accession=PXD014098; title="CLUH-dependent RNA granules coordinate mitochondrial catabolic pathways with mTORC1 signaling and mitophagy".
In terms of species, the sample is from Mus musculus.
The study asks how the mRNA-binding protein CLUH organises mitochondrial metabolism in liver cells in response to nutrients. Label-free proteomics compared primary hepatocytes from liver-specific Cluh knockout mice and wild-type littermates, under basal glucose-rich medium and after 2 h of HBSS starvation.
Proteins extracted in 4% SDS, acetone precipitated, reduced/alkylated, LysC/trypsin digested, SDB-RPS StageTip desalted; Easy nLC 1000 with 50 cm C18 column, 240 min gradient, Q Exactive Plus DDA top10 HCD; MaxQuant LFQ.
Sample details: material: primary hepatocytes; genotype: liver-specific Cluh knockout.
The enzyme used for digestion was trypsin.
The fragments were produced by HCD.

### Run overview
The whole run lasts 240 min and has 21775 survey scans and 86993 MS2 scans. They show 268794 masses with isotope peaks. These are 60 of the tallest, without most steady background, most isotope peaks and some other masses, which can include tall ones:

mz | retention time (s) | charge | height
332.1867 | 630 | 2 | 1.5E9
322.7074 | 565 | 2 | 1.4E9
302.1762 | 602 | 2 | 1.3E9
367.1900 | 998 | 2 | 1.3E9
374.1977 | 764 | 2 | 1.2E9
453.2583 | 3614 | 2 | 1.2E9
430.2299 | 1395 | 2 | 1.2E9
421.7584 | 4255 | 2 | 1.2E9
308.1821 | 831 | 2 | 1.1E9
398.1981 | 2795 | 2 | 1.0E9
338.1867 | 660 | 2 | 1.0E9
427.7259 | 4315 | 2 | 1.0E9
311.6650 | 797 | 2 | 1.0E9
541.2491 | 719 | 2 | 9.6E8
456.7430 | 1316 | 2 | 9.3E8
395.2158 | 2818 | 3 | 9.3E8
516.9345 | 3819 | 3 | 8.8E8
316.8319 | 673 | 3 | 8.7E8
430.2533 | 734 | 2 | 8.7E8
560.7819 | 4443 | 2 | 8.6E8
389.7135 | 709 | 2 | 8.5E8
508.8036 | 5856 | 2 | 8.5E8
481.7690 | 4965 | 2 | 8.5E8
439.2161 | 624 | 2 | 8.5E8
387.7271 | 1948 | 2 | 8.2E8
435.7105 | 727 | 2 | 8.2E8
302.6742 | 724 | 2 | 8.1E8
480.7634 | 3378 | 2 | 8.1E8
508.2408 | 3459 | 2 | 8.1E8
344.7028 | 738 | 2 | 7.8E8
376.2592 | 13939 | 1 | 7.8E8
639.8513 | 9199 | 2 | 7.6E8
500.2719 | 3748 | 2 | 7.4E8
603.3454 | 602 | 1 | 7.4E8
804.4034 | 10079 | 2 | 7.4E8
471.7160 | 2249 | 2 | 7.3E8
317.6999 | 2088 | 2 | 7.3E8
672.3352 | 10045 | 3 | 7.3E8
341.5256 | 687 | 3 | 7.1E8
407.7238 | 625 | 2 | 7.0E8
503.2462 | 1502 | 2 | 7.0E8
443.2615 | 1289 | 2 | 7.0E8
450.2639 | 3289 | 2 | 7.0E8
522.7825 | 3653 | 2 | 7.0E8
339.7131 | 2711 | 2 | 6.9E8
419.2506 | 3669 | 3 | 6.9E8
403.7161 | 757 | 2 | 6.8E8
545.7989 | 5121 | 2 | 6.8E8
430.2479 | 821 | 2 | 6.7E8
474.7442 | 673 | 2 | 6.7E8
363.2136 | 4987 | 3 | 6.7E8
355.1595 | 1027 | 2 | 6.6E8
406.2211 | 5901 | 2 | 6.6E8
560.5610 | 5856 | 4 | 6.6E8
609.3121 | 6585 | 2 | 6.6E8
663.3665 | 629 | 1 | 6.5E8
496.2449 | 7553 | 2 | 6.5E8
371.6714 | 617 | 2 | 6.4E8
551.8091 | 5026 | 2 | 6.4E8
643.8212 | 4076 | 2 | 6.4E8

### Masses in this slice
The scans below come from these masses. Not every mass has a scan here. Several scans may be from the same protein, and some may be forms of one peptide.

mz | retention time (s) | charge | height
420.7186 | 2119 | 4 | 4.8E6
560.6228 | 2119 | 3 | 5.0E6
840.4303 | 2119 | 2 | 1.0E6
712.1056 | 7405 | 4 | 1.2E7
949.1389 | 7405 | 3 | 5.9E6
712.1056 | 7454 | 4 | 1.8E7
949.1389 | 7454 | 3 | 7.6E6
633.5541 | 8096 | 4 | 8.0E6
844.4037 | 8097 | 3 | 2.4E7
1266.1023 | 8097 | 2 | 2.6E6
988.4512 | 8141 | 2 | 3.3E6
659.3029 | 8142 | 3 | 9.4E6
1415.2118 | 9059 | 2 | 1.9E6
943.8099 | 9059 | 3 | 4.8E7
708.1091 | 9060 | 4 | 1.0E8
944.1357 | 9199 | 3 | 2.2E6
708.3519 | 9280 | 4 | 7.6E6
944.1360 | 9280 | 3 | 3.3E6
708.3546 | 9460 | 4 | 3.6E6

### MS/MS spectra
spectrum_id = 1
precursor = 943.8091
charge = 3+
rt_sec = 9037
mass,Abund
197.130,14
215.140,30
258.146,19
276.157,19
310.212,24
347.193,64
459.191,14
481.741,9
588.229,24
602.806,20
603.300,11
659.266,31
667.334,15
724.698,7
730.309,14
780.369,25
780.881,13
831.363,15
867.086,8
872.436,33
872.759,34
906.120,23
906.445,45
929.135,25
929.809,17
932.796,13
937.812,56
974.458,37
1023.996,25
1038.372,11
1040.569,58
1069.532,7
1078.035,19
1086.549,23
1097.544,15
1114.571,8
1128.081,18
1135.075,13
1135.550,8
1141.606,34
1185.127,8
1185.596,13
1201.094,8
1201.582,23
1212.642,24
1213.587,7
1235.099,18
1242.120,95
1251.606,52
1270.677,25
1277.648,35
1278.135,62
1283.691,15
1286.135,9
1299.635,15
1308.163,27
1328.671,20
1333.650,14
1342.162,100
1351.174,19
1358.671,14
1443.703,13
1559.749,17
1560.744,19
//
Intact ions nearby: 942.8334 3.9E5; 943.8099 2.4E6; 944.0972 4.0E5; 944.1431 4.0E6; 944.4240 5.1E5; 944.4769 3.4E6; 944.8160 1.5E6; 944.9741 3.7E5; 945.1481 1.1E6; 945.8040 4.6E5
Leading candidate: ITITNDQNRLTPEEIERMVNDAEK (0.99)
Protein: Endoplasmic reticulum chaperone BiP (Hspa5, P20029)
Ion assignments:
- 1342.162: b23++
- 1242.120: b21++
- 347.193: y3
- 937.812: precursor-H2O+++
- 1251.606: y21++
- 1277.648: b22++
- 872.436: y22+++
- 215.140: b2
- 1308.163: y22++
- 780.369: y13++
- 1270.677: b11
- 310.212: b3-H2O
- 906.120: y23+++
- 1086.549: y18++
- 602.806: y10++
- 258.146: y2-H2O
- 276.157: y2
- 1560.744: y13 isotope
- 1078.035: b18++
- 1559.749: y13
- 1299.635: y22-NH3++
- 667.334: y11++
- 1358.671: y23++
- 1333.650: y11
- 197.130: b2-H2O
- 1135.075: y19-H2O++
- 481.741: y8++
- 1135.550: y19-NH3++
- 1201.094: y20++
- 1069.532: b18-NH3++

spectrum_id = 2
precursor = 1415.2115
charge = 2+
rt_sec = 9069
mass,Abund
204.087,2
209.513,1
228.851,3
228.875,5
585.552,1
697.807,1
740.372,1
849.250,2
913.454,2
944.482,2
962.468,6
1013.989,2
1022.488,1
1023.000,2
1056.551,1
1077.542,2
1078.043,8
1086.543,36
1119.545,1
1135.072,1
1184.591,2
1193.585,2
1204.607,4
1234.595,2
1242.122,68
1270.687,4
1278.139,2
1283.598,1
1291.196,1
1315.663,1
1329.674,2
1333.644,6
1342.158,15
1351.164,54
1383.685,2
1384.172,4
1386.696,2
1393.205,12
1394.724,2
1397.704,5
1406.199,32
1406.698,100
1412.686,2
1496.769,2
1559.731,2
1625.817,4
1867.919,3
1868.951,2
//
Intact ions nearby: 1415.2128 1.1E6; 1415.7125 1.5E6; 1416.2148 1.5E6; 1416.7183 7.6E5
The same neutral mass as scan 1, at another charge. The peaks in common include that scan's b11, b18++, b21++, b23++, y11, y13 and y18++.
Leading candidate: ITITNDQNRLTPEEIERMVNDAEK (0.90)
Protein: Endoplasmic reticulum chaperone BiP (Hspa5, P20029)
Ion assignments:
- 1406.698: precursor-NH3++
- 1242.122: b21++
- 1086.543: y18++
- 1406.199: precursor-H2O++
- 1342.158: b23++
- 1078.043: b18++
- 1333.644: y11
- 962.468: y8
- 1625.817: b14
- 1204.607: y10
- 1270.687: b11
- 1867.919: b16
- 1496.769: b13
- 1184.591: b20++
- 1077.542: y18-H2O++
- 1559.731: y13
- 1013.989: y17-NH3++
- 1056.551: b9
- 740.372: b13-NH3++

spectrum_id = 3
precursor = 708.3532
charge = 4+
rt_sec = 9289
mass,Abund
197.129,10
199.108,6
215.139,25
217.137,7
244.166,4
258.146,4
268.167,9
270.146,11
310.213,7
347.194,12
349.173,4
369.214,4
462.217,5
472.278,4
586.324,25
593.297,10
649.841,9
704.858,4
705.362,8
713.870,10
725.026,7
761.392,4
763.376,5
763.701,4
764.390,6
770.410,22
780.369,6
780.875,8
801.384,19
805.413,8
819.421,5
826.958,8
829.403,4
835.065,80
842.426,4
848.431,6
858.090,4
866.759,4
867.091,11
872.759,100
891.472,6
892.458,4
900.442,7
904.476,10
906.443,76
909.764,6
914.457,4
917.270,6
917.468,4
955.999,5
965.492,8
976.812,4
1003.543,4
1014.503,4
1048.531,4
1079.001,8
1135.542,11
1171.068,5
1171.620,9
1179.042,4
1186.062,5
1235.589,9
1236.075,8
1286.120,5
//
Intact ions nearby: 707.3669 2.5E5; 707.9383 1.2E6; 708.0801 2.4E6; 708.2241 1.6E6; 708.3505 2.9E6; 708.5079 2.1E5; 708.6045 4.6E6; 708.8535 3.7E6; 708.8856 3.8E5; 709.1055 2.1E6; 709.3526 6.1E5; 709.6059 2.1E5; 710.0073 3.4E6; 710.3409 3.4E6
Leading candidate: ITITNDQN[Deamidated]RLTPEEIERMVNDAEK (0.30) or ITITN[Deamidated]DQNRLTPEEIERMVNDAEK (0.25) or ITITNDQ[Deamidated]NRLTPEEIERMVNDAEK (0.20) or ITITNDQNRLTPEEIERMVN[Deamidated]DAEK (0.05)
Protein: Endoplasmic reticulum chaperone BiP (Hspa5, P20029)
Ion assignments, assuming the first:
- 872.759: y22+++
- 835.065: y21+++
- 906.443: y23+++
- 215.139: b2
- 801.384: y20+++
- 347.194: y3
- 1135.542: y19-H2O++
- 197.129: b2-H2O
- 780.875: y13++ isotope
- 965.492: y16++
- 310.213: b3-H2O
- 725.026: y18+++
- 199.108: int. TP
- 780.369: y13++
- 462.217: y4
- 258.146: y2-H2O

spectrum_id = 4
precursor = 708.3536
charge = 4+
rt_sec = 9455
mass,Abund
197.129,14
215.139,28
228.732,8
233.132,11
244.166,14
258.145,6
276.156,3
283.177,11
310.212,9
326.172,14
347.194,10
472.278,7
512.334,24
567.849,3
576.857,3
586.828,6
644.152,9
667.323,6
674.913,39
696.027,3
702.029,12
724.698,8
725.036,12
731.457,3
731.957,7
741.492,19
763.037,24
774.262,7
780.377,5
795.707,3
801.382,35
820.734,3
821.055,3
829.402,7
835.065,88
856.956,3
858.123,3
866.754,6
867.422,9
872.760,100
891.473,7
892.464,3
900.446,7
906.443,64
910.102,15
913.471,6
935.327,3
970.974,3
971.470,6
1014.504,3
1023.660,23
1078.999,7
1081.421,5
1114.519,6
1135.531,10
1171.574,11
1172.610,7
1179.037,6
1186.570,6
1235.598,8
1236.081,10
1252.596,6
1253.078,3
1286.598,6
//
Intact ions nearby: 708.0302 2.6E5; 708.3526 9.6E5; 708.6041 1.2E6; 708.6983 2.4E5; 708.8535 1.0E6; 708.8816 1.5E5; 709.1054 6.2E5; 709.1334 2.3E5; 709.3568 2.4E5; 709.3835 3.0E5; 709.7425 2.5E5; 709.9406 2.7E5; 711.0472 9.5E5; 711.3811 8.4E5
Leading candidate: ITITN[Deamidated]DQNRLTPEEIERMVNDAEK (0.15) or ITITNDQ[Deamidated]NRLTPEEIERMVNDAEK (0.10) or ITITNDQN[Deamidated]RLTPEEIERMVNDAEK (0.10)
Protein: Endoplasmic reticulum chaperone BiP (Hspa5, P20029), if the peptide is right
Ion assignments, assuming the first:
- 872.760: y22+++
- 835.065: y21+++
- 906.443: y23+++
- 801.382: y20+++
- 215.139: b2
- 763.037: y19+++
- 197.129: b2-H2O
- 725.036: y18+++ isotope
- 347.194: y3
- 310.212: b3-H2O
- 724.698: y18+++
- 667.323: y11++
- 258.145: y2-H2O
- 780.377: y13++
- 276.156: y2

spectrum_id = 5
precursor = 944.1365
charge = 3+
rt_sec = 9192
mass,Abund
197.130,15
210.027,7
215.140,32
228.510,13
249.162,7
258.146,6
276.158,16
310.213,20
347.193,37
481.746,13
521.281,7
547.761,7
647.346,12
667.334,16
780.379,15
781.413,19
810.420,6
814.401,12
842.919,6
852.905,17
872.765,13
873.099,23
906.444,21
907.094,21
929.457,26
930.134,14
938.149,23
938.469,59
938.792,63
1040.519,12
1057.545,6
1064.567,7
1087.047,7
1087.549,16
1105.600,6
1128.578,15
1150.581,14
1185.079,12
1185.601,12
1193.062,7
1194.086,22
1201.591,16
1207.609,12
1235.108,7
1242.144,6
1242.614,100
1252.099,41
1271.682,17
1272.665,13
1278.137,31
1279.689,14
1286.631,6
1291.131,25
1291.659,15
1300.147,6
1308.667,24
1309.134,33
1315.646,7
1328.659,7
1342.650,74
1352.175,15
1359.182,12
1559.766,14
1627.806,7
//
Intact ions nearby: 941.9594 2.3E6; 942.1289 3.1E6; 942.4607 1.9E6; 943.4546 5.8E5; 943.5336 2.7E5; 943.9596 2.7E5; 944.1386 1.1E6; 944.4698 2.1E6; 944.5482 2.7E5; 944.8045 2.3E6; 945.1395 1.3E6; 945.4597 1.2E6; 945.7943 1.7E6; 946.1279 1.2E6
Compared with scan 2, this peptide measures about 0.98 Da heavier. Shifted by that mass, divided by the ion's charge: that scan's b9 to 1057.545, b11 to 1271.682, b20++ to 1185.079, b21++ to 1242.614, b23++ to 1342.650.
Leading candidate: ITITNDQ[Deamidated]NRLTPEEIERMVNDAEK (0.70) or ITITNDQN[Deamidated]RLTPEEIERMVNDAEK (0.25)
Protein: Endoplasmic reticulum chaperone BiP (Hspa5, P20029)
Ion assignments, assuming the first:
- 1242.614: b21++
- 1342.650: b23++
- 938.469: precursor-NH3+++
- 1252.099: y21++
- 347.193: y3
- 215.140: b2
- 1278.137: b22++
- 1308.667: y22++
- 873.099: y22+++ isotope
- 938.149: precursor-H2O+++
- 906.444: y23+++
- 310.213: b3-H2O
- 1271.682: b11
- 276.158: y2
- 667.334: y11++
- 1087.549: y18++ isotope
- 1201.591: y20++
- 780.379: y13++
- 197.130: b2-H2O
- 1559.766: y13
- 481.746: y8++
- 872.765: y22+++
- 1359.182: y23++
- 1185.079: b20++
- 1040.519: b9-NH3
- 1315.646: y11-H2O
- 1087.047: y18++
- 1193.062: y20-NH3++
- 258.146: y2-H2O
- 1057.545: b9
- 1300.147: y22-NH3++

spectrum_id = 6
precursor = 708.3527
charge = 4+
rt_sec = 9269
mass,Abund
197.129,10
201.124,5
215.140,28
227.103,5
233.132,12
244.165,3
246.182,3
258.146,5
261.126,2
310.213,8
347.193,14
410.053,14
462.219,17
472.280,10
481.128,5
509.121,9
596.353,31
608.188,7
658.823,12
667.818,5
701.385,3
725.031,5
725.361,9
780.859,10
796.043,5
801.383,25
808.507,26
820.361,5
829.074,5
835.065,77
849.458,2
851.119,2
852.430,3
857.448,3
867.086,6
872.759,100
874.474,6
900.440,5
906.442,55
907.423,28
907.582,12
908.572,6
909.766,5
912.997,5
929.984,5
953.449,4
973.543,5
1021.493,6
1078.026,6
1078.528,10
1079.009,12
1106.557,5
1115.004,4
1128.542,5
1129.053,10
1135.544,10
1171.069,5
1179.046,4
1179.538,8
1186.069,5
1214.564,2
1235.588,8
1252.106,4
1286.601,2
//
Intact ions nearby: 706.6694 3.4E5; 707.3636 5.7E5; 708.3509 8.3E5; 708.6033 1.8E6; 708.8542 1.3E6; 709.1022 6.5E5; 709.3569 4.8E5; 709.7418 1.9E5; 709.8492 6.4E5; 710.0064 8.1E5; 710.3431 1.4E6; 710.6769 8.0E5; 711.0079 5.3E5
Compared with scan 1, the neutral mass is about 0.98 Da heavier. The peaks in common include scan 1's b2 and y3. Moved by the same mass, divided by the ion's charge: that scan's y11++ to 667.818, y13++ to 780.859, y21++ to 1252.106, y22+++ to 872.759, y23+++ to 906.442.
Leading candidate: ITITNDQNRLTPEEIERMVN[Deamidated]DAEK (0.85)
Protein: Endoplasmic reticulum chaperone BiP (Hspa5, P20029)
Ion assignments:
- 872.759: y22+++
- 835.065: y21+++
- 906.442: y23+++
- 215.140: b2
- 801.383: y20+++
- 462.219: y4
- 347.193: y3
- 1078.528: y18-NH3++
- 197.129: b2-H2O
- 780.859: y13++
- 1135.544: y19-H2O++
- 725.361: y18+++ isotope
- 310.213: b3-H2O
- 725.031: y18+++
- 900.440: b8
- 667.818: y11++
- 258.146: y2-H2O
- 227.103: int. PE
- 1252.106: y21++
- 852.430: b22+++

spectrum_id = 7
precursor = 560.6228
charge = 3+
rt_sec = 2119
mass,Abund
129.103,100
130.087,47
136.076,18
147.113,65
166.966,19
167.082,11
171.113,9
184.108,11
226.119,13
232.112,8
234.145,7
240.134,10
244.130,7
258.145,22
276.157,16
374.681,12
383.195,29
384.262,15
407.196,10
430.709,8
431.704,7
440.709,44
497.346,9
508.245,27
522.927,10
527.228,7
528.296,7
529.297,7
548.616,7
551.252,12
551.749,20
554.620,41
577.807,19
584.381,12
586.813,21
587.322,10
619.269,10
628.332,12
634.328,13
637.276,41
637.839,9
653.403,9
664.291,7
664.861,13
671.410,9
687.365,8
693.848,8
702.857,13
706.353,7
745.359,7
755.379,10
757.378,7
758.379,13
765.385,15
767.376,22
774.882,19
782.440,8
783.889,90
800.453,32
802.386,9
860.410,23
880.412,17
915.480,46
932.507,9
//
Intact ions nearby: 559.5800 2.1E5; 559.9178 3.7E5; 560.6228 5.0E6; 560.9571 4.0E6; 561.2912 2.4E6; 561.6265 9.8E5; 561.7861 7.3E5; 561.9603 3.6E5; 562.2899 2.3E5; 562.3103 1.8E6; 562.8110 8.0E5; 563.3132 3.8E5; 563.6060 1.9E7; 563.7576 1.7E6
Leading candidate: LGGK[Dimethyl]LSSEDKETMEK (0.85)
Protein: Endoplasmic reticulum chaperone BiP (Hspa5, P20029)
Ion assignments:
- 129.103: y1-H2O
- 783.889: y14++
- 147.113: y1
- 130.087: y1-NH3
- 915.480: b9
- 440.709: y7++
- 554.620: precursor-H2O+++
- 800.453: b8
- 383.195: y6++
- 508.245: y4
- 767.376: b14++
- 258.145: y2-H2O
- 586.813: b11++
- 774.882: y14-H2O++
- 577.807: b11-H2O++
- 880.412: y7
- 276.157: y2
- 384.262: b4
- 765.385: y6
- 702.857: b13++
- 758.379: b14-H2O++
- 584.381: b6
- 628.332: b12-H2O++
- 374.681: y6-NH3++
- 755.379: y13++
- 522.927: y14+++
- 407.196: y3
- 653.403: b7-H2O
- 171.113: b2
- 671.410: b7
- 497.346: b5
- 693.848: b13-H2O++
- 782.440: b8-H2O
- 244.130: int. DK
- 431.704: y7-H2O++

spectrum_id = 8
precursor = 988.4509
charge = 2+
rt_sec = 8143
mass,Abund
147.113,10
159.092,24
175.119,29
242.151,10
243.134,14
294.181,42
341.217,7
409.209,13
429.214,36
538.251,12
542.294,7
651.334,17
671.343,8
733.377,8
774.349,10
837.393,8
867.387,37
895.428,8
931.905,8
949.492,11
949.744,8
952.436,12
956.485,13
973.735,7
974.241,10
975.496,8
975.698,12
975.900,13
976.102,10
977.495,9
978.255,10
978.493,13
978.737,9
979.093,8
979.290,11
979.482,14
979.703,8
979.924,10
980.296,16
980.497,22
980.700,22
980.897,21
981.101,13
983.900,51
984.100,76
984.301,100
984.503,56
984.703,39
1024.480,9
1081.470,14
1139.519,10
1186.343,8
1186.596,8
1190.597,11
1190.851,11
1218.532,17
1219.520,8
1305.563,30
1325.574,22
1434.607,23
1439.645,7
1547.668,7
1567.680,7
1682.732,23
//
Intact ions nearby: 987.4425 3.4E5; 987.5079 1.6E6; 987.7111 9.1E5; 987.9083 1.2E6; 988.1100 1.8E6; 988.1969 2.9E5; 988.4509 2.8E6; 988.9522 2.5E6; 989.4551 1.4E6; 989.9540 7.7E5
Leading candidate: IEWLESHQ[Deamidated]DADIEDFK (0.99)
Protein: Endoplasmic reticulum chaperone BiP (Hspa5, P20029)
Ion assignments:
- 294.181: y2
- 867.387: y14++
- 429.214: b3
- 1305.563: y11
- 159.092: imm(W)
- 1434.607: y12
- 1682.732: b14
- 1325.574: b11
- 651.334: y5
- 1218.532: y10
- 1081.470: y9
- 243.134: b2
- 409.209: y3
- 538.251: y4
- 952.436: y8
- 1139.519: b9
- 147.113: y1
- 979.924: precursor-NH3++
- 774.349: y13++
- 1024.480: b8
- 931.905: y15++
- 837.393: y7
- 895.428: b7
- 671.343: b5
- 542.294: b4
- 1567.680: b13
- 1547.668: y13

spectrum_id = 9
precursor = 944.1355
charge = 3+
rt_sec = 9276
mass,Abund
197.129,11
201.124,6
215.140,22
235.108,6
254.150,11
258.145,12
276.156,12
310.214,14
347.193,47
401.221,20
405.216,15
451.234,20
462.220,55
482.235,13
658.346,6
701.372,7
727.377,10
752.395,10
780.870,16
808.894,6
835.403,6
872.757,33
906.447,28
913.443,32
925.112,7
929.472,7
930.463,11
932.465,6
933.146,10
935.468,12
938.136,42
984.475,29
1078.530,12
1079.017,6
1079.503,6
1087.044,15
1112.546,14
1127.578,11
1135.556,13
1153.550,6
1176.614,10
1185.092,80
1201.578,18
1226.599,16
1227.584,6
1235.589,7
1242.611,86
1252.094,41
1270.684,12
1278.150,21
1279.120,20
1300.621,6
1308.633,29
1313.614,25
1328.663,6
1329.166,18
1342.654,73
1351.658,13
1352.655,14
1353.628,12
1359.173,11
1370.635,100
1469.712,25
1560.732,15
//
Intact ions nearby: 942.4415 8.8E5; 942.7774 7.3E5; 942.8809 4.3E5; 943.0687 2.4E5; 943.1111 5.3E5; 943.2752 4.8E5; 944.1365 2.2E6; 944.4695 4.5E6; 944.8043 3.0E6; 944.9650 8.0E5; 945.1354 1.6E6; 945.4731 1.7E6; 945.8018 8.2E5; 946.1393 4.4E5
The same neutral mass as scan 6, in a different charge state and at about the same time. Shared peaks include that scan's b2, y3, y4, y13++, y21++, y22+++ and y23+++.
Leading candidate: ITITNDQNRLTPEEIERMVN[Deamidated]DAEK (0.98)
Protein: Endoplasmic reticulum chaperone BiP (Hspa5, P20029)
Ion assignments:
- 1242.611: b21++
- 1185.092: b20++
- 1342.654: b23++
- 462.220: y4
- 347.193: y3
- 938.136: precursor-H2O+++
- 1252.094: y21++
- 872.757: y22+++
- 1308.633: y22++
- 906.447: y23+++
- 215.140: b2
- 1201.578: y20++
- 780.870: y13++
- 1087.044: y18++
- 1560.732: y13
- 310.214: b3-H2O
- 1135.556: y19-H2O++
- 482.235: y8++
- 1270.684: b11
- 276.156: y2
- 1078.530: y18-NH3++
- 258.145: y2-H2O
- 1359.173: y23++
- 197.129: b2-H2O
- 1127.578: b19++
- 658.346: b6

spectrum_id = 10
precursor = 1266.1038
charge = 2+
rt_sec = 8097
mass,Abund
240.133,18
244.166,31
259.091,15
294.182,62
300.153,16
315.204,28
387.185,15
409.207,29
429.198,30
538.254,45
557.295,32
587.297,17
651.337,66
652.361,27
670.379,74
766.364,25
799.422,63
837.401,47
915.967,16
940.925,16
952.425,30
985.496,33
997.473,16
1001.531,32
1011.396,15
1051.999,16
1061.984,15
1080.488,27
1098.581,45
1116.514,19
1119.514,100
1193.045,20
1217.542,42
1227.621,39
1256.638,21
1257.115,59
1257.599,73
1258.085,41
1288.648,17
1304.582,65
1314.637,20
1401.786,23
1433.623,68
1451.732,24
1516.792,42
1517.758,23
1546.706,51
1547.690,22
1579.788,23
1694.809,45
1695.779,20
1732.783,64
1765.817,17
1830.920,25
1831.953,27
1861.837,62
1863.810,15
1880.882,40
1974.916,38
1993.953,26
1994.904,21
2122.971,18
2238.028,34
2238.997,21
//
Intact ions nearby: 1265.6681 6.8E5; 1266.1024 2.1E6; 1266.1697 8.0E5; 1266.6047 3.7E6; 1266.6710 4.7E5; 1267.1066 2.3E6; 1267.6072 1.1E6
Against scan 8, this peptide measures about 555.31 Da heavier. Recurring here: that scan's y2, y3, y4, y5, y7 and y8. Moved by the same mass: scan 8's b8 to 1579.788 (b13 here), b9 to 1694.809 (b14 here), b11 to 1880.882 (b16 here), b13 to 2122.971 (b18 here), b14 to 2238.028 (b19 here).
Leading candidate: AVEEKIEWLESHQDADIEDFK (0.99)
Protein: Endoplasmic reticulum chaperone BiP (Hspa5, P20029)
Ion assignments:
- 1119.514: b19++
- 670.379: b6
- 1257.599: precursor-NH3++
- 1433.623: y12
- 651.337: y5
- 1304.582: y11
- 1732.783: y14
- 799.422: b7
- 294.182: y2
- 1861.837: y15
- 1257.115: precursor-H2O++
- 1546.706: y13
- 837.401: y7
- 1098.581: b9
- 1694.809: b14
- 538.254: y4
- 1217.542: y10
- 1880.882: b16
- 1227.621: b10
- 1974.916: y16
- 2238.028: b19
- 985.496: b8
- 557.295: b5
- 429.198: b4
- 952.425: y8
- 409.207: y3
- 652.361: b6-H2O
- 1080.488: y9
- 1993.953: b17
- 766.364: y6
- 1451.732: b12
- 1579.788: b13
- 1193.045: b20++
- 1314.637: b11
- 1116.514: y18++
- 2122.971: b18
- 1765.817: b15
- 1051.999: y17++
- 940.925: b16++
- 300.153: b3
- 997.473: b17++
- 259.091: int. EE
- 1863.810: b16-NH3
- 387.185: int. EEK
- 1061.984: b18++

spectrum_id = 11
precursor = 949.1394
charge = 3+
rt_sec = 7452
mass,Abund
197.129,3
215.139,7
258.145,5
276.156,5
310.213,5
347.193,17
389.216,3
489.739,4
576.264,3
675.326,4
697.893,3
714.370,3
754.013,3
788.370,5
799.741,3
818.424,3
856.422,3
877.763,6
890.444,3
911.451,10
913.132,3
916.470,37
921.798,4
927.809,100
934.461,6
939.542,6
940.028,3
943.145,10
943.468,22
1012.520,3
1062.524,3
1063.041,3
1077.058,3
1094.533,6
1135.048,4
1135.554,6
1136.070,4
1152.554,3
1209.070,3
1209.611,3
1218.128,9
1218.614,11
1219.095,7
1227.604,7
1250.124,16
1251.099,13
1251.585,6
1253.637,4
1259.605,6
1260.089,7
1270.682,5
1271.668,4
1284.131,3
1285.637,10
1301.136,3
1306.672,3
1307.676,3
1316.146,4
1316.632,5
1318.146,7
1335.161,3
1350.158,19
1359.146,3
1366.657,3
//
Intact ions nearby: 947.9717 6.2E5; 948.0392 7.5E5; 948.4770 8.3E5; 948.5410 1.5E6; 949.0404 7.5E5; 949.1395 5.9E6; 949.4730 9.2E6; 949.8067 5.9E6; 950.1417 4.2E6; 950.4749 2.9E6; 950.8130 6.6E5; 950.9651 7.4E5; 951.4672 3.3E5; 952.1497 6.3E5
Compared with scan 2, the neutral mass is about 15.99 Da heavier. Recurring here: that scan's b11. Shifted by that mass, divided by the ion's charge: scan 2's b21++ to 1250.124, b23++ to 1350.158, y18++ to 1094.533.
Leading candidate: ITITNDQNRLTPEEIERM[Oxidation]VNDAEK (0.99)
Protein: Endoplasmic reticulum chaperone BiP (Hspa5, P20029)
Ion assignments:
- 927.809: precursor-CH4SO+++
- 943.468: precursor-NH3+++
- 1350.158: b23++
- 347.193: y3
- 1250.124: b21++
- 1251.099: y21-NH3++
- 1285.637: b22++
- 943.145: precursor-H2O+++
- 215.139: b2
- 1227.604: y21-CH4SO++
- 1135.554: b19++
- 1094.533: y18++
- 1259.605: y21++
- 877.763: y22+++
- 934.461: b16++
- 788.370: y13++
- 310.213: b3-H2O
- 276.156: y2
- 258.145: y2-H2O
- 1270.682: b11
- 675.326: y6
- 1253.637: b11-NH3
- 1316.146: y22++
- 489.739: y8++
- 1077.058: b18-H2O++
- 1366.657: y23++
- 1209.070: y20++
- 197.129: b2-H2O
- 576.264: y5
- 1012.520: b17++

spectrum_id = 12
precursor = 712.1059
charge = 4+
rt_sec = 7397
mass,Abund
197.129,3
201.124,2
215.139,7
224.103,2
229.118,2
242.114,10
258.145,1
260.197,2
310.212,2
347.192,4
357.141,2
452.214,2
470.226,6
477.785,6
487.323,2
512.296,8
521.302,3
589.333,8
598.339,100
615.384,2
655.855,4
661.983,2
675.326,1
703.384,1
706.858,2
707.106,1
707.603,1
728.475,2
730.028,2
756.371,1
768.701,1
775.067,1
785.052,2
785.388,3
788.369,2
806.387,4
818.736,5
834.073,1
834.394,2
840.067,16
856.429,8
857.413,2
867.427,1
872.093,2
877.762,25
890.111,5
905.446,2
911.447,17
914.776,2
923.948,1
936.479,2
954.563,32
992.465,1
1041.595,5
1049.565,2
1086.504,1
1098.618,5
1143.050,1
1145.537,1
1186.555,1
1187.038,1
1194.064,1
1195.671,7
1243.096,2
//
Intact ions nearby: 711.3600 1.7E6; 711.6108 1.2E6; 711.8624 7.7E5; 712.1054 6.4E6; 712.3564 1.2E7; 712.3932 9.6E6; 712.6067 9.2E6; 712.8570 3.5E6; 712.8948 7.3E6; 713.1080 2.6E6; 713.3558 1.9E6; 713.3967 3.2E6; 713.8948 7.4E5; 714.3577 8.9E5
The same neutral mass as scan 11, at another charge. The peaks in common include scan 11's b2, y3, y6, y13++ and y22+++.
Leading candidate: ITITNDQNRLTPEEIERM[Oxidation]VNDAEK (0.90)
Protein: Endoplasmic reticulum chaperone BiP (Hspa5, P20029)
Ion assignments:
- 877.762: y22+++
- 911.447: y23+++
- 840.067: y21+++
- 512.296: int. QNRL
- 215.139: b2
- 806.387: y20+++
- 347.192: y3
- 197.129: b2-H2O
- 857.413: b22+++
- 730.028: y18+++
- 788.369: y13++
- 310.212: b3-H2O
- 756.371: y13-CH4SO++
- 258.145: y2-H2O
- 707.603: precursor-H2O++++
- 1143.050: y19-H2O++
- 675.326: y6

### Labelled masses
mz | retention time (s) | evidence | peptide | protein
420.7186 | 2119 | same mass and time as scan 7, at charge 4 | LGGK[Dimethyl]LSSEDKETMEK | Hspa5
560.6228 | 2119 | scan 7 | LGGK[Dimethyl]LSSEDKETMEK | Hspa5
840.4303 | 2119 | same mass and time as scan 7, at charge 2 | LGGK[Dimethyl]LSSEDKETMEK | Hspa5
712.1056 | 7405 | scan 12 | ITITNDQNRLTPEEIERM[Oxidation]VNDAEK | Hspa5
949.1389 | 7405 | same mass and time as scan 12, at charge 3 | ITITNDQNRLTPEEIERM[Oxidation]VNDAEK | Hspa5
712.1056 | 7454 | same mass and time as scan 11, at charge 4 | ITITNDQNRLTPEEIERM[Oxidation]VNDAEK | Hspa5
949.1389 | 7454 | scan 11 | ITITNDQNRLTPEEIERM[Oxidation]VNDAEK | Hspa5
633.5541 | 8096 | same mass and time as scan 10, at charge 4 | AVEEKIEWLESHQDADIEDFK | Hspa5
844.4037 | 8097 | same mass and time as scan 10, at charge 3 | AVEEKIEWLESHQDADIEDFK | Hspa5
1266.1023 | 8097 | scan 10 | AVEEKIEWLESHQDADIEDFK | Hspa5
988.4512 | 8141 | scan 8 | IEWLESHQ[Deamidated]DADIEDFK | Hspa5
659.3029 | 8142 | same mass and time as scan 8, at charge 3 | IEWLESHQ[Deamidated]DADIEDFK | Hspa5
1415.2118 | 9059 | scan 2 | ITITNDQNRLTPEEIERMVNDAEK | Hspa5
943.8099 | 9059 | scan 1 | ITITNDQNRLTPEEIERMVNDAEK | Hspa5
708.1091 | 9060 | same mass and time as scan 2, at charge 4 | ITITNDQNRLTPEEIERMVNDAEK | Hspa5
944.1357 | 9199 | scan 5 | ITITNDQ[Deamidated]NRLTPEEIERMVNDAEK (site uncertain) | Hspa5
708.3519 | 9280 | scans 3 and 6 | ITITNDQNRLTPEEIERMVN[Deamidated]DAEK | Hspa5
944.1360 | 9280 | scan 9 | ITITNDQNRLTPEEIERMVN[Deamidated]DAEK | Hspa5
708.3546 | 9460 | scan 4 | ITITN[Deamidated]DQNRLTPEEIERMVNDAEK (only a guess) | Hspa5, if the peptide is right

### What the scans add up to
- Scans 1, 2, 3, 5, 6, 7, 8, 9, 10, 11 and 12: 4 peptides of Endoplasmic reticulum chaperone BiP (Hspa5, P20029). These scans cover residues 525-548 and 583-618 of its 655 residues. Scan 4 may belong here too.